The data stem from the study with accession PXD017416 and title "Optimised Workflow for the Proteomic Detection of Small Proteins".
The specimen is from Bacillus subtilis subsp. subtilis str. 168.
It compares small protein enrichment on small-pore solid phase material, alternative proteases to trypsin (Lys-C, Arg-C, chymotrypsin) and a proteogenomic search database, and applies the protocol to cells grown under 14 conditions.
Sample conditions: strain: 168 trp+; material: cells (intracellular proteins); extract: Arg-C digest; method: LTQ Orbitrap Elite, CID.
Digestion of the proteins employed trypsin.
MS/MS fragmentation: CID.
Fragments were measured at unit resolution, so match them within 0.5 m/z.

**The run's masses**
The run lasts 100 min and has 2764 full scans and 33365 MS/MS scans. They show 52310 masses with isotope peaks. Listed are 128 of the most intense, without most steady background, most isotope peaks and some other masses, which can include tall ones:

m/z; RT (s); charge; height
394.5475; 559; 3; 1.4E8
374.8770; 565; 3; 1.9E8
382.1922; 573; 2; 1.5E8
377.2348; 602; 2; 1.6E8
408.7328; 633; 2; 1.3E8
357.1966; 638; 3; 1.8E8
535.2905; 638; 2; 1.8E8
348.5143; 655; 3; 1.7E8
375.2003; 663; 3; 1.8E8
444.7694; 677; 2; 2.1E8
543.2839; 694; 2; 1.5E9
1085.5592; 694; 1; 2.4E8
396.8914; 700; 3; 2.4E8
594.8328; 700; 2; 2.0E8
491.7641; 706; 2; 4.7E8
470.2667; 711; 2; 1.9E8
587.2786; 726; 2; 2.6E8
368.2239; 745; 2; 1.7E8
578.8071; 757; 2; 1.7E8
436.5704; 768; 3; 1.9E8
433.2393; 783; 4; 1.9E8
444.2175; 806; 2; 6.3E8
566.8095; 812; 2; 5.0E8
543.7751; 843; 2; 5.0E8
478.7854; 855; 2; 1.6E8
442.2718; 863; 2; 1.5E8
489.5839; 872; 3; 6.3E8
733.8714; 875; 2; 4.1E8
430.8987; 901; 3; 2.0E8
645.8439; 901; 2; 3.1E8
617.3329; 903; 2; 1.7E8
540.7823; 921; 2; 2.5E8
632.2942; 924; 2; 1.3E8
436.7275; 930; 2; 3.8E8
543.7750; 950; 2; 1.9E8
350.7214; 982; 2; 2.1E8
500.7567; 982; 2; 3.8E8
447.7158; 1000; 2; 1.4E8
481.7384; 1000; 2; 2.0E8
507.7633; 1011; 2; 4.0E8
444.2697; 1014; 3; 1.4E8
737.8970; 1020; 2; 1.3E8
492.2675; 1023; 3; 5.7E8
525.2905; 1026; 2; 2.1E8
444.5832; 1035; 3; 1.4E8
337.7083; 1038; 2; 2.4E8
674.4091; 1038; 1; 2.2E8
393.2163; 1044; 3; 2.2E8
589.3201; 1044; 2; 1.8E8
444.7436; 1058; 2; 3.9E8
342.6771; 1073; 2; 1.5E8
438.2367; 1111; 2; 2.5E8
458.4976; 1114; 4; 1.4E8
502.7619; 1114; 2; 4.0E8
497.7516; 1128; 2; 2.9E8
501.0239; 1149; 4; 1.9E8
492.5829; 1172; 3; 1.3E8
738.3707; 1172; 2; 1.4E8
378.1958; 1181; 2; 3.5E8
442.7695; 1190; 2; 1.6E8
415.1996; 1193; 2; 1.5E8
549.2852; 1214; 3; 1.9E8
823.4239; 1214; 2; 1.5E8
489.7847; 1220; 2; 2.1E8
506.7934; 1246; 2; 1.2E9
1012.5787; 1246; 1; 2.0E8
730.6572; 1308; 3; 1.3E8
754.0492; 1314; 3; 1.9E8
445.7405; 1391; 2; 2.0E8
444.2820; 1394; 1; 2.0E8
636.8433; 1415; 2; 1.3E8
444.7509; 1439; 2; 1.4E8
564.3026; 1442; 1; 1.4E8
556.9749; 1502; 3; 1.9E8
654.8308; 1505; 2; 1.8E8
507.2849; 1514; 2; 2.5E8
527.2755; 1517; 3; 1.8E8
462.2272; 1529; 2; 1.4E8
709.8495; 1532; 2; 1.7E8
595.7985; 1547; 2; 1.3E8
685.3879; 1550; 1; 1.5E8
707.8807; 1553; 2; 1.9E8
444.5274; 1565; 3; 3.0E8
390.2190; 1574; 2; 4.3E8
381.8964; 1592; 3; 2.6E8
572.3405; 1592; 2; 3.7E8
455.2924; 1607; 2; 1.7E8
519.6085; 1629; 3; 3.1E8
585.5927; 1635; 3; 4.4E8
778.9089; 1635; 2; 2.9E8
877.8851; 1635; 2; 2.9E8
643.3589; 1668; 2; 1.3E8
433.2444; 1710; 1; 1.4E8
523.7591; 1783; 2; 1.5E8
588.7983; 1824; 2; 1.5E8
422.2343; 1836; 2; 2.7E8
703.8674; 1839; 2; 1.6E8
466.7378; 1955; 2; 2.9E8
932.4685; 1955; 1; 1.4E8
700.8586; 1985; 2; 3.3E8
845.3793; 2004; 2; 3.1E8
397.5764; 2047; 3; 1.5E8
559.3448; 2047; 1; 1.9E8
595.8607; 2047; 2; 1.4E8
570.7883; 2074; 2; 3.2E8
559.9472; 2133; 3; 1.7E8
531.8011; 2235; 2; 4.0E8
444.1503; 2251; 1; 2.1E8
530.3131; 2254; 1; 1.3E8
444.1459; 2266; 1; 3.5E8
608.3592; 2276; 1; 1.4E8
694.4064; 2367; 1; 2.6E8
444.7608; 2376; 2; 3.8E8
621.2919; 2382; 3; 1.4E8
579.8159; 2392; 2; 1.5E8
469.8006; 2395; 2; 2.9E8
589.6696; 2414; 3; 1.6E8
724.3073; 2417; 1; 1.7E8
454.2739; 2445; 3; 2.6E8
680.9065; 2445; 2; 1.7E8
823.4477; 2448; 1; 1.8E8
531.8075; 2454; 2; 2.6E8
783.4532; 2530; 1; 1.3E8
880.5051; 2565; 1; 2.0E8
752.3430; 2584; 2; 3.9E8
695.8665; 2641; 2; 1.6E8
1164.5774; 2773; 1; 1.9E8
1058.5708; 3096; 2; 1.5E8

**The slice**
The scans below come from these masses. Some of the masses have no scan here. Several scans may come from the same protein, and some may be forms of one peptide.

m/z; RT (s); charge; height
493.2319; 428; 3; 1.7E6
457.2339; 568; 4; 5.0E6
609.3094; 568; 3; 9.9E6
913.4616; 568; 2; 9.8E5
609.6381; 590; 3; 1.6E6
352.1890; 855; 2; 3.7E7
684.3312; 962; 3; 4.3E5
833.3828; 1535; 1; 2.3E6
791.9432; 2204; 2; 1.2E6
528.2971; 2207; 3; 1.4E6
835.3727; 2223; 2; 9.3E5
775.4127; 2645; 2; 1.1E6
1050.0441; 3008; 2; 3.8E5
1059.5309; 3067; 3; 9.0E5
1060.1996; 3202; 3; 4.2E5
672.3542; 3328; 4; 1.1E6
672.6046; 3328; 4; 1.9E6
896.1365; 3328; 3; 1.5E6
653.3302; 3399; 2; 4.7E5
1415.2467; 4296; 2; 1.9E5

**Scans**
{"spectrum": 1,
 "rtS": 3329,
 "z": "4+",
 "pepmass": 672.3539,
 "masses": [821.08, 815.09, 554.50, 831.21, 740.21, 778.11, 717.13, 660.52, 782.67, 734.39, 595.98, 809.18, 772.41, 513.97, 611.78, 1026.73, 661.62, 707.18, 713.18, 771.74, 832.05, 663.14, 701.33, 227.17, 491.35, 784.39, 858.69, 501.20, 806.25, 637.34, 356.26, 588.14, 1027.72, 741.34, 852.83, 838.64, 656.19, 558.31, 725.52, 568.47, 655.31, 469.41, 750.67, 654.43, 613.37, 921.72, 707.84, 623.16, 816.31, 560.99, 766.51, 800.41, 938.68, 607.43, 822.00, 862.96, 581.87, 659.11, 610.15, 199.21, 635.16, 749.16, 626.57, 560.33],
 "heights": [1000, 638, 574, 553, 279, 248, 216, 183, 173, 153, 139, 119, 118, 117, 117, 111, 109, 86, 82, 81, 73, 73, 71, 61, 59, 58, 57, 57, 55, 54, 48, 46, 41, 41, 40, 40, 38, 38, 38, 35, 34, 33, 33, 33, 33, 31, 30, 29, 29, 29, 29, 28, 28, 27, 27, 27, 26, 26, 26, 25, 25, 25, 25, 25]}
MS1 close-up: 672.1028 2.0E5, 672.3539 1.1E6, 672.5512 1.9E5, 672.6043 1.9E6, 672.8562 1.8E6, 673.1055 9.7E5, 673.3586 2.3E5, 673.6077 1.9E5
Peak identities:
  199.21 a2
  227.17 b2
  356.26 b3
  469.41 b4
  501.20 y4
  513.97 b9++
  554.50 y14+++
  568.47 b5
  595.98 y10++
  660.52 y11++
  707.18 y18+++
  717.13 y12++
  734.39 y19-H2O+++ or y19-NH3+++
  740.21 y19+++ or b13-H2O++
  778.11 y20+++
  782.67 y13++
  784.39 b14++
  821.08 y21+++
  831.21 y14++
  938.68 y16++
  1026.73 b9
  1027.72 b9 isotope
Possible identities:
1. ILEIVDKNTPMLEAFREADNVLR [99%]
From: Cell division protein FtsZ (ftsZ, P17865)

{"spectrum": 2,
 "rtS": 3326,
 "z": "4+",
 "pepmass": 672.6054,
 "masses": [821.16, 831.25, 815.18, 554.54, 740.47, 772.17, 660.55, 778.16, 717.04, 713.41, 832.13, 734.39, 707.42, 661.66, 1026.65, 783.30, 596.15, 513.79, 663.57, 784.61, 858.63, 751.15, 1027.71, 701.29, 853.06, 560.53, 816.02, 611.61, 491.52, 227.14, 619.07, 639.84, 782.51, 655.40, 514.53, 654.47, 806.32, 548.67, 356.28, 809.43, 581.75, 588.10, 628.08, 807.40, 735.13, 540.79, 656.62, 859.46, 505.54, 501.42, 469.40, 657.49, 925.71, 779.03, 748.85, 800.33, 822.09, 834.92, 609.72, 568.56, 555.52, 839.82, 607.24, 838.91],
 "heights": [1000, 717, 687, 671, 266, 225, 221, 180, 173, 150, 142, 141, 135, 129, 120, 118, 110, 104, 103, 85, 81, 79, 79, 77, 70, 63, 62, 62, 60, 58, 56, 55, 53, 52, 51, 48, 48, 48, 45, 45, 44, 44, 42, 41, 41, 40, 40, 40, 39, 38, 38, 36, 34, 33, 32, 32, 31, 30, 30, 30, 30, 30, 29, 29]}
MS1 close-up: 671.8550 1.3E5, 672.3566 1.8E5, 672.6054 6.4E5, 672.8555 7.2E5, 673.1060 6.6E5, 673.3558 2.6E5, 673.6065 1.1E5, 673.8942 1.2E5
Peak identities:
  227.14 b2
  356.28 b3
  469.40 b4
  501.42 y4
  513.79 b9++
  554.54 y14+++
  568.56 b5
  596.15 y10++
  628.08 b11++
  660.55 y11++
  707.42 y18+++
  717.04 y12++
  778.16 y20+++
  782.51 y13++
  784.61 b14++
  821.16 y21+++
  831.25 y14++
  925.71 b8
  1026.65 b9
  1027.71 b9 isotope
Possible identities:
1. ILEIVDKNTPMLEAFREADNVLR via the M+1 peak [75%]
2. ILEIVDKNTPMLEAFREADN[+0.9840]VLR [10%]
3. another sequence or form [15%]
From: Cell division protein FtsZ (ftsZ, P17865)

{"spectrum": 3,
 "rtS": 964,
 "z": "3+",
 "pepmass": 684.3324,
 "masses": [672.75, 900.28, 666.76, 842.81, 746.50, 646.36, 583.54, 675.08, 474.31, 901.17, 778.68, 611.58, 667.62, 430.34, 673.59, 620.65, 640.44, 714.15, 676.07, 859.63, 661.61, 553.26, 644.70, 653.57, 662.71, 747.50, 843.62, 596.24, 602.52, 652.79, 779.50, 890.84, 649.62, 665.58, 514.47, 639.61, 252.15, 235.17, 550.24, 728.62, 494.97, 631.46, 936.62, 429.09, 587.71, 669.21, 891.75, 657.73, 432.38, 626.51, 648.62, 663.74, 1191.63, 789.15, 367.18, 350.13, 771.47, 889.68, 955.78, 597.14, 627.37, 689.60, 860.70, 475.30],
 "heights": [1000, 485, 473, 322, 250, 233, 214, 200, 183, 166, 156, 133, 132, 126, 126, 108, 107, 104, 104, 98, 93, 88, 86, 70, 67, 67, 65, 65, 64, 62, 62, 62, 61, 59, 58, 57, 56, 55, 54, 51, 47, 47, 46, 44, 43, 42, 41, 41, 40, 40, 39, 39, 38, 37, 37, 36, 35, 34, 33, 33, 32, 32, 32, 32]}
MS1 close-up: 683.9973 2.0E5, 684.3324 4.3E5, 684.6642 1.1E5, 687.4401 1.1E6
Peak identities:
  235.17 b2-NH3
  252.15 b2
  367.18 b3
  430.34 y9++
  474.31 y5
  475.30 y5 isotope
  494.97 y10++
  640.44 y12++
  646.36 y17+++
  652.79 b10++
  672.75 b11-H2O++ or b11-NH3++
  689.60 y7
  714.15 y13++
  746.50 y8
  747.50 y8 isotope
  771.47 b6
  778.68 y14++
  789.15 b13++
  842.81 y15++
  859.63 y9
  860.70 y9 isotope
  900.28 y16++
  1191.63 b9
Possible identities:
1. NHDKEFYQEIGSKGGNAR via the M+1 peak [98%]
From: Glucose starvation-inducible protein B (gsiB, P26907)

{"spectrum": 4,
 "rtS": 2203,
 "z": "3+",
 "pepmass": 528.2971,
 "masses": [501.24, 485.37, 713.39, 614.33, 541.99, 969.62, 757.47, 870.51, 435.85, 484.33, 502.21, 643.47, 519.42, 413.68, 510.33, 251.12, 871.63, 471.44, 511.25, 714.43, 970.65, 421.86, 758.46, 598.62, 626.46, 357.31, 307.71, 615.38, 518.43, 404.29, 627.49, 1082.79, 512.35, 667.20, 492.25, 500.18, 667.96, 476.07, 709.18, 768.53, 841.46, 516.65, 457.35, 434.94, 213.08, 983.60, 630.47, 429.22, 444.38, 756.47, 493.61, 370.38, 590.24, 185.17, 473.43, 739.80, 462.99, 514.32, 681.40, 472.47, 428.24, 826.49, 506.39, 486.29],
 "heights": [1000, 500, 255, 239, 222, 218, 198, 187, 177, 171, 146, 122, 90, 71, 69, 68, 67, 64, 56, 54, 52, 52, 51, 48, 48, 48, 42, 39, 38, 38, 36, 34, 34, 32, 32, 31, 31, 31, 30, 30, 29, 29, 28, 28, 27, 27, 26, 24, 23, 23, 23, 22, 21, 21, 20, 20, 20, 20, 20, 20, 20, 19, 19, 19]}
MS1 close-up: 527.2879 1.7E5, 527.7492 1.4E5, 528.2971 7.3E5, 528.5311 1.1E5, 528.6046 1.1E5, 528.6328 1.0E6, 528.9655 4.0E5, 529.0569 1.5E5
Peak identities:
  251.12 y4++
  307.71 y5++
  404.29 y3
  428.24 b4
  435.85 b8++
  485.37 b9++
  501.24 y4
  502.21 y4 isotope
  541.99 b10++
  614.33 y5
  615.38 y5 isotope
  713.39 y6
  714.43 y6 isotope
  757.47 b7
  758.46 b7 isotope
  826.49 y7
  870.51 b8
  871.63 b8 isotope
  969.62 b9
  970.65 b9 isotope
  1082.79 b10
Possible identities:
1. KEAVDTLIVIPNDR [99%]
From: Cell division protein FtsZ (ftsZ, P17865)

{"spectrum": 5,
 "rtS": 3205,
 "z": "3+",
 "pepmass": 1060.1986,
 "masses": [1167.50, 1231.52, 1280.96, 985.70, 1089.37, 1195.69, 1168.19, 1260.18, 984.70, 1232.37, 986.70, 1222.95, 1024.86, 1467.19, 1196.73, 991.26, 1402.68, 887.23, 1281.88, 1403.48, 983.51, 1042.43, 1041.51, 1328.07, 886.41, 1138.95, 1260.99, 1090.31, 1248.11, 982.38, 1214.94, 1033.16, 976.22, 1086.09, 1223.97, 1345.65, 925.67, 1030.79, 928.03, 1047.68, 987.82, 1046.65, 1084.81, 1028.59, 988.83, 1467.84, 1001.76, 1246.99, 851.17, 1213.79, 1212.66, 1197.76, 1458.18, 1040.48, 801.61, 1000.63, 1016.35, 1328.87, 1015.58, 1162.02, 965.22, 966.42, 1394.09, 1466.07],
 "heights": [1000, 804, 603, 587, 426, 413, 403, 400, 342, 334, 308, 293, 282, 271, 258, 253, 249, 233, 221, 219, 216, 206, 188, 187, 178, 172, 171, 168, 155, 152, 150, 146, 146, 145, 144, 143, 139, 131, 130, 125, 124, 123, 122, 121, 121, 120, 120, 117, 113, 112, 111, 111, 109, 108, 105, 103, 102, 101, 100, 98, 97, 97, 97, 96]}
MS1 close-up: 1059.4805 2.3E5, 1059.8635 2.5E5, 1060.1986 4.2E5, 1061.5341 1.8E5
Peak identities:
  801.61 y15++
  851.17 y16++
  886.41 y17++
  983.51 b9-H2O or y9-H2O
  1024.86 y19++
  1089.37 y20++ or b20++
  1138.95 y21++
  1167.50 y22++
  1231.52 y23++
  1280.96 y24++
  1345.65 y25++
  1402.68 y26++ or b26++
  1467.19 y27++ or b27++
Possible identities:
1. MIENEVQ[+0.9840]GVEYIAVNTDAQALNLSKAEVK via the M+1 peak [20%]
2. MIEN[+0.9840]EVQGVEYIAVNTDAQ[+0.9840]ALNLSKAEVK [15%]
3. MIEN[+0.9840]EVQGVEYIAVNTDAQALN[+0.9840]LSKAEVK [15%]
4. MIEN[+0.9840]EVQGVEYIAVN[+0.9840]TDAQALNLSKAEVK [15%]
5. another sequence or form [35%]
From: Cell division protein FtsZ (ftsZ, P17865), if the peptide is right

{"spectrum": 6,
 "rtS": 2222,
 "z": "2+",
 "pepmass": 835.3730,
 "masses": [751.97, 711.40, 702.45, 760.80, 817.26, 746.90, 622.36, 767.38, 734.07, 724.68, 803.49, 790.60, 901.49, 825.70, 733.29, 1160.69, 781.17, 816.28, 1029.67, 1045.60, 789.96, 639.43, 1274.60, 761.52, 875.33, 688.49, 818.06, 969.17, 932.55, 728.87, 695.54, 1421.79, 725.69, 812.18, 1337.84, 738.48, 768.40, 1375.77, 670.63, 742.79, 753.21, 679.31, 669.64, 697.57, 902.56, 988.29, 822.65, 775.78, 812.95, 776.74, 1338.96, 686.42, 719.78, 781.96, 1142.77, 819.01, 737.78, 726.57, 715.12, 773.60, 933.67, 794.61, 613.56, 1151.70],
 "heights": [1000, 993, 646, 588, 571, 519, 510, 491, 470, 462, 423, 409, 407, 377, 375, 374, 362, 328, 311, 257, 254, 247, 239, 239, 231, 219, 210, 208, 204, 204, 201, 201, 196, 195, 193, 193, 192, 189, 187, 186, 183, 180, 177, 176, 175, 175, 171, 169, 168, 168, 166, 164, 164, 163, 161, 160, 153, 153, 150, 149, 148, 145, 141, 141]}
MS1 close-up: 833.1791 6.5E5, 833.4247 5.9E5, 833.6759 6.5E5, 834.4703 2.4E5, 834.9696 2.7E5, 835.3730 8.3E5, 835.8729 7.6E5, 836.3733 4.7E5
Peak identities:
  688.49 y13++
  711.40 b13++
  738.48 y7
  875.33 y8
  932.55 b8
  933.67 b8 isotope
  988.29 y9
  1045.60 b9
  1160.69 b10
  1274.60 y12 or b12
  1375.77 y13
  1421.79 b13
Possible identities:
1. YMTGQTLHIDGGM[+15.9949]VM [99%]
From: 3-oxoacyl-[acyl-carrier-protein] reductase FabG (fabG, P51831)

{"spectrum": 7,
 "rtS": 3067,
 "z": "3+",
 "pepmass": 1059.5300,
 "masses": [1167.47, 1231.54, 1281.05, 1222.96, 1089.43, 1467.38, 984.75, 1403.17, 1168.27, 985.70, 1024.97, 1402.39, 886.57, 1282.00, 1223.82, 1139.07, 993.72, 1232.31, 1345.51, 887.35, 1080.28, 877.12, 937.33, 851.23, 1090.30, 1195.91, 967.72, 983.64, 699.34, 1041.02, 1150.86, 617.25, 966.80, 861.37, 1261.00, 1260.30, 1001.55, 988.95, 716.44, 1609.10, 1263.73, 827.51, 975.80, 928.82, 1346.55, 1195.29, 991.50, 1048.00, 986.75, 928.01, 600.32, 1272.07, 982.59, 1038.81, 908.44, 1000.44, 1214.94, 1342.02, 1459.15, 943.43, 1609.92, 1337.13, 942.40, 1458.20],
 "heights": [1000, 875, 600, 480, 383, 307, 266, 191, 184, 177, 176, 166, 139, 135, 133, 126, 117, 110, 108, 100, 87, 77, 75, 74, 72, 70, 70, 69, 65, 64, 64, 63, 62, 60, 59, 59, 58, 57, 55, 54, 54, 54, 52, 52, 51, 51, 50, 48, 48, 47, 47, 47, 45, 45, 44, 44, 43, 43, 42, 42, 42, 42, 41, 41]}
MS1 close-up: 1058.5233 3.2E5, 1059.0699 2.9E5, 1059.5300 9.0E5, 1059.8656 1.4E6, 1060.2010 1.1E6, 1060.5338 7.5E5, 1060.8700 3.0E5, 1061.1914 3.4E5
Peak identities:
  600.32 b5-NH3
  617.25 b5
  699.34 b6-NH3
  716.44 b6
  851.23 y16++
  886.57 y17++
  988.95 b18++
  1000.44 b9
  1001.55 y9
  1024.97 y19++
  1089.43 y20++
  1139.07 y21++
  1167.47 y22++
  1231.54 y23++
  1281.05 y24++
  1345.51 y25++
  1402.39 y26++
Possible identities:
1. MIENEVQGVEYIAVNTDAQALNLSKAEVK [90%]
From: Cell division protein FtsZ (ftsZ, P17865)

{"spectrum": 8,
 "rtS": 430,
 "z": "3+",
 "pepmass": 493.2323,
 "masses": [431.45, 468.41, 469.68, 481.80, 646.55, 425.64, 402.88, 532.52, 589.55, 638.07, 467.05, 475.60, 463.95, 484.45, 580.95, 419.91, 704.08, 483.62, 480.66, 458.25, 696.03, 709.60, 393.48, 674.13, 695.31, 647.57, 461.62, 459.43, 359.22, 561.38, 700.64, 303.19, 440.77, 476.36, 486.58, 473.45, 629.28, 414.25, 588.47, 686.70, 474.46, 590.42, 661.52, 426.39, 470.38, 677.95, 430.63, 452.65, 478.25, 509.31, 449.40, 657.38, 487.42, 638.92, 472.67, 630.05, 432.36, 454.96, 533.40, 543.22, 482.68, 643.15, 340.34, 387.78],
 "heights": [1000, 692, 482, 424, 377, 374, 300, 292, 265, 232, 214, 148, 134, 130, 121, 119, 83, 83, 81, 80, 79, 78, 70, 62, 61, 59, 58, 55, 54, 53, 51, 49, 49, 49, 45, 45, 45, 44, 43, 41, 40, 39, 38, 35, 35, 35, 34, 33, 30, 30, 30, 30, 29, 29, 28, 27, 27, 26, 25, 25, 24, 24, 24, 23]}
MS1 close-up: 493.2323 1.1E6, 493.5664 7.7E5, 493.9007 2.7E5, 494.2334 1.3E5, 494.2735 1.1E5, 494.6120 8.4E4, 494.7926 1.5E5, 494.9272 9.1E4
Peak identities:
  303.19 y3
  402.88 y7++
  431.45 y11+++
  468.41 y8++
  469.68 y12+++
  532.52 y9++
  589.55 y10++
  646.55 y11++
  704.08 y12++
Possible identities:
1. ADNNKMSREEAGR [99%]
From: Glucose starvation-inducible protein B (gsiB, P26907)

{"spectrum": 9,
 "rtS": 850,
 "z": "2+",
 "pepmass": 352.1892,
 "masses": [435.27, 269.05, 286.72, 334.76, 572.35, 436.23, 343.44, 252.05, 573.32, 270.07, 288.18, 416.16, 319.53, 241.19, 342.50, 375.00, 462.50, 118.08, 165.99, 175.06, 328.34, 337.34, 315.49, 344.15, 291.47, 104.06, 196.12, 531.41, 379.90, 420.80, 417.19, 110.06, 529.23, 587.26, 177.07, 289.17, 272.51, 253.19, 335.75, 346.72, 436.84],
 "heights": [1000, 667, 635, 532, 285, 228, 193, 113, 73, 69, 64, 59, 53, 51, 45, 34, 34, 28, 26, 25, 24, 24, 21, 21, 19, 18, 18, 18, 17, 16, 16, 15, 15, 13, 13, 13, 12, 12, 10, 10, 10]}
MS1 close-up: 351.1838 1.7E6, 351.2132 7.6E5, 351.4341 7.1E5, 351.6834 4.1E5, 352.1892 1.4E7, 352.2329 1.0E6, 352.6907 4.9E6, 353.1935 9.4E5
Peak identities: no assignments
Possible identities: no confident match

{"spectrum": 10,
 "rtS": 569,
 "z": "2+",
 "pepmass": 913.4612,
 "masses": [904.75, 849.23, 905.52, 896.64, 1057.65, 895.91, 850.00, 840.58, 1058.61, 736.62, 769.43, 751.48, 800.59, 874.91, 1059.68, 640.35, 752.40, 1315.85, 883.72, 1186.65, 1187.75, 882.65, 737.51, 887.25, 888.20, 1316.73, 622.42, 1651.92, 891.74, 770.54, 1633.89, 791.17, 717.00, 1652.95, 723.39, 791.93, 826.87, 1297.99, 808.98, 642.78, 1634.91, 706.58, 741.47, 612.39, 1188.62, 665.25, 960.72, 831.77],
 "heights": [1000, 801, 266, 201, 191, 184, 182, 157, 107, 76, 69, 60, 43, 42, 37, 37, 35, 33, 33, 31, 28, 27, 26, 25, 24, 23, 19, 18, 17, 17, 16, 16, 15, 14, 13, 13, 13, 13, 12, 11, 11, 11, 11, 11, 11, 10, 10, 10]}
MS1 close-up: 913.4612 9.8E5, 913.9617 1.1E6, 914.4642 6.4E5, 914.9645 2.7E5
Peak identities:
  622.42 b5-H2O
  640.35 b5
  736.62 y12++
  751.48 b6-H2O
  769.43 b6
  770.54 b6 isotope
  800.59 y13++
  849.23 y14++
  904.75 precursor-H2O++
  1057.65 y9
  1058.61 y9 isotope
  1186.65 y10
  1187.75 y10 isotope
  1315.85 y11
  1316.73 y11 isotope
  1633.89 b14-H2O
Possible identities:
1. EPKREEPQQQNTVSR [99%]
From: Cell division protein FtsZ (ftsZ, P17865)

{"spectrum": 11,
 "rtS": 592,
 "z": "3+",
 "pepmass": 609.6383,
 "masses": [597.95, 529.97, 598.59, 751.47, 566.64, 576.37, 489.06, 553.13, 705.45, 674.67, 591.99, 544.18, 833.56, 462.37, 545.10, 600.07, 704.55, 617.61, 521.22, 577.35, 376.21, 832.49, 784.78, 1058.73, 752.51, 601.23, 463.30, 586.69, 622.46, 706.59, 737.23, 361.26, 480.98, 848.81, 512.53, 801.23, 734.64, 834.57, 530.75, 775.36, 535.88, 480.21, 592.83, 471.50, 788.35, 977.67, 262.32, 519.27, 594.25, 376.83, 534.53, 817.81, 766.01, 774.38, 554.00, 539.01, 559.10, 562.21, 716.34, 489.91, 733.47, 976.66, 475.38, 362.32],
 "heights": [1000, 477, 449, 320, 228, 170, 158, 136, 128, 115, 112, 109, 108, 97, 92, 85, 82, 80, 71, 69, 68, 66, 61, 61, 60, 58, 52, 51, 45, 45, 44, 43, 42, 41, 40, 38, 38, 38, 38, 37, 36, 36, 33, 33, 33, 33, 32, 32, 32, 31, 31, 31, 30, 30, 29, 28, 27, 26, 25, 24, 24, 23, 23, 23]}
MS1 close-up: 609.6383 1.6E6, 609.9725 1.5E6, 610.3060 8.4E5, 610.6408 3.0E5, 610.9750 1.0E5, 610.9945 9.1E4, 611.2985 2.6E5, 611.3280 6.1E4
Peak identities:
  262.32 y2
  361.26 y3
  462.37 y4
  529.97 y9++
  576.37 y5
  577.35 y5 isotope
  622.46 b5-H2O
  674.67 b11-H2O++
  704.55 y6
  751.47 b6-H2O
  832.49 y7
  1058.73 y9
Possible identities:
1. EPKREEPQ[+0.9840]QQNTVSR [30%]
2. EPKREEPQQ[+0.9840]QNTVSR [30%]
3. EPKREEPQQQ[+0.9840]NTVSR [20%]
4. EPKREEPQQQN[+0.9840]TVSR [5%]
Positional isomers that this scan does not fully resolve.
From: Cell division protein FtsZ (ftsZ, P17865)

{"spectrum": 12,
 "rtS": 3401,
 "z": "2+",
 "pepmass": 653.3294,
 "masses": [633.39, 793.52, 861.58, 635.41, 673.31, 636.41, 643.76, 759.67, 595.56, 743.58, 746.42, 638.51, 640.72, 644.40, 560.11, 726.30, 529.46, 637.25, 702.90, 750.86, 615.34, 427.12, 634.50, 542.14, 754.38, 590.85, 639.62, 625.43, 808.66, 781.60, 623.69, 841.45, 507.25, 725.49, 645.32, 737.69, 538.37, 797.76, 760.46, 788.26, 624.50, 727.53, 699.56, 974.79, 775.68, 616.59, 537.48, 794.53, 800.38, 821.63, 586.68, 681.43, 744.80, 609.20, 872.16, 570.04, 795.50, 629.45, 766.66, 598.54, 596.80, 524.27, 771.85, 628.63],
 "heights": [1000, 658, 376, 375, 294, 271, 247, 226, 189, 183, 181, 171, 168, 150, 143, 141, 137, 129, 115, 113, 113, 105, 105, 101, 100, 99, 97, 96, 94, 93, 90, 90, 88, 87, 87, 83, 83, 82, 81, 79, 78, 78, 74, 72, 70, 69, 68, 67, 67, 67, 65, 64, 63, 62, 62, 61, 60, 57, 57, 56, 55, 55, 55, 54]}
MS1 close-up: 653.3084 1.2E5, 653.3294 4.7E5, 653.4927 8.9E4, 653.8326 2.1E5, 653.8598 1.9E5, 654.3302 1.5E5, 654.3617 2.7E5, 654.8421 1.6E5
Peak identities:
  427.12 b4-H2O
  538.37 y9++
  542.14 b5-H2O
  615.34 y5-H2O
  633.39 y5
  634.50 y5 isotope
  644.40 precursor-H2O++
  673.31 b6
  746.42 y6
  861.58 y7
Possible identities:
1. DDTLDIPTFLR [99%]
From: Cell division protein FtsZ (ftsZ, P17865)

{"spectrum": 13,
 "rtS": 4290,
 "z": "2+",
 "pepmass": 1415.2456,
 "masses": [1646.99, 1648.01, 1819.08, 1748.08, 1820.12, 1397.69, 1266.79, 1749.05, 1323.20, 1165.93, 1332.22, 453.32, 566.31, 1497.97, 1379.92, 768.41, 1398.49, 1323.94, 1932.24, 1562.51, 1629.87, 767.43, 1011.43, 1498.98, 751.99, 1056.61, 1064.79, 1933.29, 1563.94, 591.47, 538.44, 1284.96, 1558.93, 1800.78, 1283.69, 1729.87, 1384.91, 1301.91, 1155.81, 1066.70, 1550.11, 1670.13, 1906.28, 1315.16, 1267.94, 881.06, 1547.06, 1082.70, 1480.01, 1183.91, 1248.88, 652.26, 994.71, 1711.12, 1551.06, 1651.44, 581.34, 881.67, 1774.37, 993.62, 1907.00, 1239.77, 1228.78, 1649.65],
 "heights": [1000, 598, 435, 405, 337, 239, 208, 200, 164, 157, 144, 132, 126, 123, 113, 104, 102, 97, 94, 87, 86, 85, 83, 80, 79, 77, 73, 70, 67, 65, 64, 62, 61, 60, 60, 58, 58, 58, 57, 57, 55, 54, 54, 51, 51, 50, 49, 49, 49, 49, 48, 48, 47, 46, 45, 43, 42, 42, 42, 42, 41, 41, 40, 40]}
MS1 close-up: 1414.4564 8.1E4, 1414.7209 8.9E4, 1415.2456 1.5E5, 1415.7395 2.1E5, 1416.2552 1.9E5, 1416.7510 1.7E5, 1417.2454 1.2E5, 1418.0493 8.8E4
Peak identities:
  453.32 b5-NH3
  566.31 b6-NH3
  591.47 y5
  767.43 b8-H2O
  768.41 b8-NH3
  881.67 b9-NH3
  993.62 b10-H2O
  994.71 b10-NH3
  1064.79 b11-H2O
  1082.70 b11
  1155.81 a12
  1183.91 b12
  1248.88 y11-H2O
  1266.79 y11
  1267.94 y11 isotope
  1323.20 y25++
  1379.92 y12
  1547.06 b16-NH3
  1563.94 b16
  1646.99 y15
  1648.01 y15 isotope
  1748.08 y16
  1749.05 y16 isotope
  1819.08 y17
  1820.12 y17 isotope
  1906.28 b19
  1932.24 y18
  1933.29 y18 isotope
Possible identities:
1. QGVQGISDLIATPGLINLDFADVKTIM [90%]
From: Cell division protein FtsZ (ftsZ, P17865)

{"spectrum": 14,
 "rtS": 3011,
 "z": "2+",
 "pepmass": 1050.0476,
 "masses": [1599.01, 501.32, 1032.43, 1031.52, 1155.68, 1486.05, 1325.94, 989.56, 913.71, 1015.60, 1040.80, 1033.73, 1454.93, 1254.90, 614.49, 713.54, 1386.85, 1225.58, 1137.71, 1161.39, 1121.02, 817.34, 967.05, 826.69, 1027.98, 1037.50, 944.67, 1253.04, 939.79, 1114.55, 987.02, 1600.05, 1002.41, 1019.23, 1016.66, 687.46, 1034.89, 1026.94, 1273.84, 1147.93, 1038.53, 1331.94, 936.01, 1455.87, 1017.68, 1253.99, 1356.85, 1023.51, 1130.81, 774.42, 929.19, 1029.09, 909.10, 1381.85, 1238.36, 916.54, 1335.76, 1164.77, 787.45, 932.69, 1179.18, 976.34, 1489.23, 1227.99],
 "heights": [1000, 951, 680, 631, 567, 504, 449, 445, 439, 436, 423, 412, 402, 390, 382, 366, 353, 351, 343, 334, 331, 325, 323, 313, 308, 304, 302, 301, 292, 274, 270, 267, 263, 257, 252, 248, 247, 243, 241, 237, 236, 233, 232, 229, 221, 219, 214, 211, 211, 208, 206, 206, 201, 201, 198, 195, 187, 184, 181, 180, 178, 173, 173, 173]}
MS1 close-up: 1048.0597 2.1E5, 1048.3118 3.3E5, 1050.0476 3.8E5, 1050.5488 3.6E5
Relative to scan 4, this peptide measures about 516.21 Da heavier. Recurring here: that scan's y4, y5, y6 and y7. Moved by the same mass: that scan's b4 to 944.67 (b10 here), b7 to 1273.84 (b13 here), b8 to 1386.85 (b14 here), b9 to 1486.05 (b15 here), b10 to 1599.01 (b16 here).
Peak identities:
  501.32 y4
  614.49 y5
  713.54 y6
  774.42 b8
  826.69 y7
  939.79 y8
  944.67 b10
  1040.80 y9
  1155.68 y10
  1254.90 y11
  1273.84 b13
  1325.94 y12
  1386.85 b14
  1454.93 y13
  1455.87 y13 isotope
  1486.05 b15
  1599.01 b16
  1600.05 b16 isotope
Possible identities:
1. GGISAMKEAVDTLIVIPNDR [99%]
From: Cell division protein FtsZ (ftsZ, P17865)

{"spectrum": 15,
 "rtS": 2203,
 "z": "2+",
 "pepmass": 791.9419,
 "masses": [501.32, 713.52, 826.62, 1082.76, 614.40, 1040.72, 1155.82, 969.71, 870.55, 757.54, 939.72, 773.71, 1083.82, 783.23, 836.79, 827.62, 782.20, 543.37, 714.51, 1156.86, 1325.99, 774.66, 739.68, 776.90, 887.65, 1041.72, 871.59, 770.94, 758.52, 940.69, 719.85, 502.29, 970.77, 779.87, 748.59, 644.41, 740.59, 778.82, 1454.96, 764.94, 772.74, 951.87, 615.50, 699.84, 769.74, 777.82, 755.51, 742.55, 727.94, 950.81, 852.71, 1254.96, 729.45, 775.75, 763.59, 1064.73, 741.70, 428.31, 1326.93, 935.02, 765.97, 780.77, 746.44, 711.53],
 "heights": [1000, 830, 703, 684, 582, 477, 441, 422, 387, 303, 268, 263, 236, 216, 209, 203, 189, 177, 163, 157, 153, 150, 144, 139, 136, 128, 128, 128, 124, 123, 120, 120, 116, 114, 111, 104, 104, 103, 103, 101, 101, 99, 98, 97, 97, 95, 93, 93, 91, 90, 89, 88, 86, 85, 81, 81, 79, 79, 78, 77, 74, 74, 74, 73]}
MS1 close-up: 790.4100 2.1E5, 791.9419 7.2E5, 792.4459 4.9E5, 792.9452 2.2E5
Same neutral mass as scan 4, in a different charge state and at about the same time. Shared peaks include that scan's b7, b8, b9, b10, y4, y5, y6 and y7.
Peak identities:
  428.31 b4
  501.32 y4
  502.29 y4 isotope
  543.37 b5
  614.40 y5
  615.50 y5 isotope
  644.41 b6
  713.52 y6
  714.51 y6 isotope
  727.94 y13++
  757.54 b7
  758.52 b7 isotope
  783.23 precursor-H2O++
  826.62 y7
  827.62 y7 isotope
  870.55 b8
  871.59 b8 isotope
  939.72 y8
  940.69 y8 isotope
  969.71 b9
  970.77 b9 isotope
  1040.72 y9
  1041.72 y9 isotope
  1064.73 b10-H2O
  1082.76 b10
  1083.82 b10 isotope
  1155.82 y10
  1156.86 y10 isotope
  1254.96 y11
  1325.99 y12
  1326.93 y12 isotope
  1454.96 y13
Possible identities:
1. KEAVDTLIVIPNDR [99%]
From: Cell division protein FtsZ (ftsZ, P17865)

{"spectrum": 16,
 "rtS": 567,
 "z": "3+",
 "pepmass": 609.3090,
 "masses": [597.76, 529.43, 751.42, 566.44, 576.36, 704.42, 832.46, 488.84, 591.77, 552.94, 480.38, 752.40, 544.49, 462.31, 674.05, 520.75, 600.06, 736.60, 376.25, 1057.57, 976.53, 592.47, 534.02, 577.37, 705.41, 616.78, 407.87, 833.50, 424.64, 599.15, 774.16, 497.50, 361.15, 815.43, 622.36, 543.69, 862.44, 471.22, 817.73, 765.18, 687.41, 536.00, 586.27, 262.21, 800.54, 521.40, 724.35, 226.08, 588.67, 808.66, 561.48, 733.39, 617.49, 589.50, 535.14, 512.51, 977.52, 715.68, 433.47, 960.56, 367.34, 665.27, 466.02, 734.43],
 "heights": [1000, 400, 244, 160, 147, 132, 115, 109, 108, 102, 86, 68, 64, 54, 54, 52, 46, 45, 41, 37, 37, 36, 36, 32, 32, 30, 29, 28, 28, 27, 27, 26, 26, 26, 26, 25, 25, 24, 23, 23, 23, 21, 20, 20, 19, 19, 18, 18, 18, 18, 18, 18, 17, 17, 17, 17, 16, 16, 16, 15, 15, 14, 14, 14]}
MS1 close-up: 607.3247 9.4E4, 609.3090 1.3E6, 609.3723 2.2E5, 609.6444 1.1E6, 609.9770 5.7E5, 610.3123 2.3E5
Peak identities:
  361.15 y3
  462.31 y4
  488.84 b8-H2O++
  529.43 y9++
  552.94 b9-H2O++
  566.44 y14+++
  576.36 y5
  577.37 y5 isotope
  622.36 b5-H2O
  687.41 y6-NH3
  704.42 y6
  705.41 y6 isotope
  736.60 y12++
  751.42 b6-H2O
  815.43 y7-NH3
  832.46 y7
  833.50 y7 isotope
  960.56 y8
  976.53 b8-H2O
  1057.57 y9
Possible identities:
1. EPKREEPQQQNTVSR [99%]
From: Cell division protein FtsZ (ftsZ, P17865)

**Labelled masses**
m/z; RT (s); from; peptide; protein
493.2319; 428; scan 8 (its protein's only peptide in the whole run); ADNNKMSREEAGR; gsiB (rests on one peptide)
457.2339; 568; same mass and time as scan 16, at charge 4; EPKREEPQQQNTVSR; ftsZ
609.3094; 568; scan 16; EPKREEPQQQNTVSR; ftsZ
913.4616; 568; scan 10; EPKREEPQQQNTVSR; ftsZ
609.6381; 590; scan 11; EPKREEPQ[+0.9840]QQNTVSR (site uncertain); ftsZ
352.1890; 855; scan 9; unassigned; -
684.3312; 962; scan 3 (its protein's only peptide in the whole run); NHDKEFYQEIGSKGGNAR via the M+1 peak; gsiB (rests on one peptide)
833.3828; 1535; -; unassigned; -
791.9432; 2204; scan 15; KEAVDTLIVIPNDR; ftsZ
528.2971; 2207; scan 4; KEAVDTLIVIPNDR; ftsZ
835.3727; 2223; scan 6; YMTGQTLHIDGGM[+15.9949]VM; fabG
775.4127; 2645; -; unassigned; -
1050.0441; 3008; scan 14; GGISAMKEAVDTLIVIPNDR; ftsZ
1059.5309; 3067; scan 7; MIENEVQGVEYIAVNTDAQALNLSKAEVK; ftsZ
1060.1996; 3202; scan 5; MIENEVQ[+0.9840]GVEYIAVNTDAQALNLSKAEVK via the M+1 peak (only a guess); ftsZ, if the peptide is right
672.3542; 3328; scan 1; ILEIVDKNTPMLEAFREADNVLR; ftsZ
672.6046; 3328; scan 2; ILEIVDKNTPMLEAFREADNVLR via the M+1 peak (modification uncertain); ftsZ
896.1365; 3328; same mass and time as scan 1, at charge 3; ILEIVDKNTPMLEAFREADNVLR; ftsZ
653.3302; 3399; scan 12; DDTLDIPTFLR; ftsZ
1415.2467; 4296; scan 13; QGVQGISDLIATPGLINLDFADVKTIM; ftsZ

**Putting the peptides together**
- Scans 1, 2, 4, 7, 10, 11, 12, 13, 14, 15 and 16: 7 peptides of Cell division protein FtsZ (ftsZ, P17865). These scans cover residues 30-58, 149-218, 345-359 and 366-376 of its 382 residues. Scan 5 may belong here too.
- Scans 3 and 8: 2 peptides of Glucose starvation-inducible protein B (gsiB, P26907). These scans cover residues 2-14 and 103-120 of its 123 residues.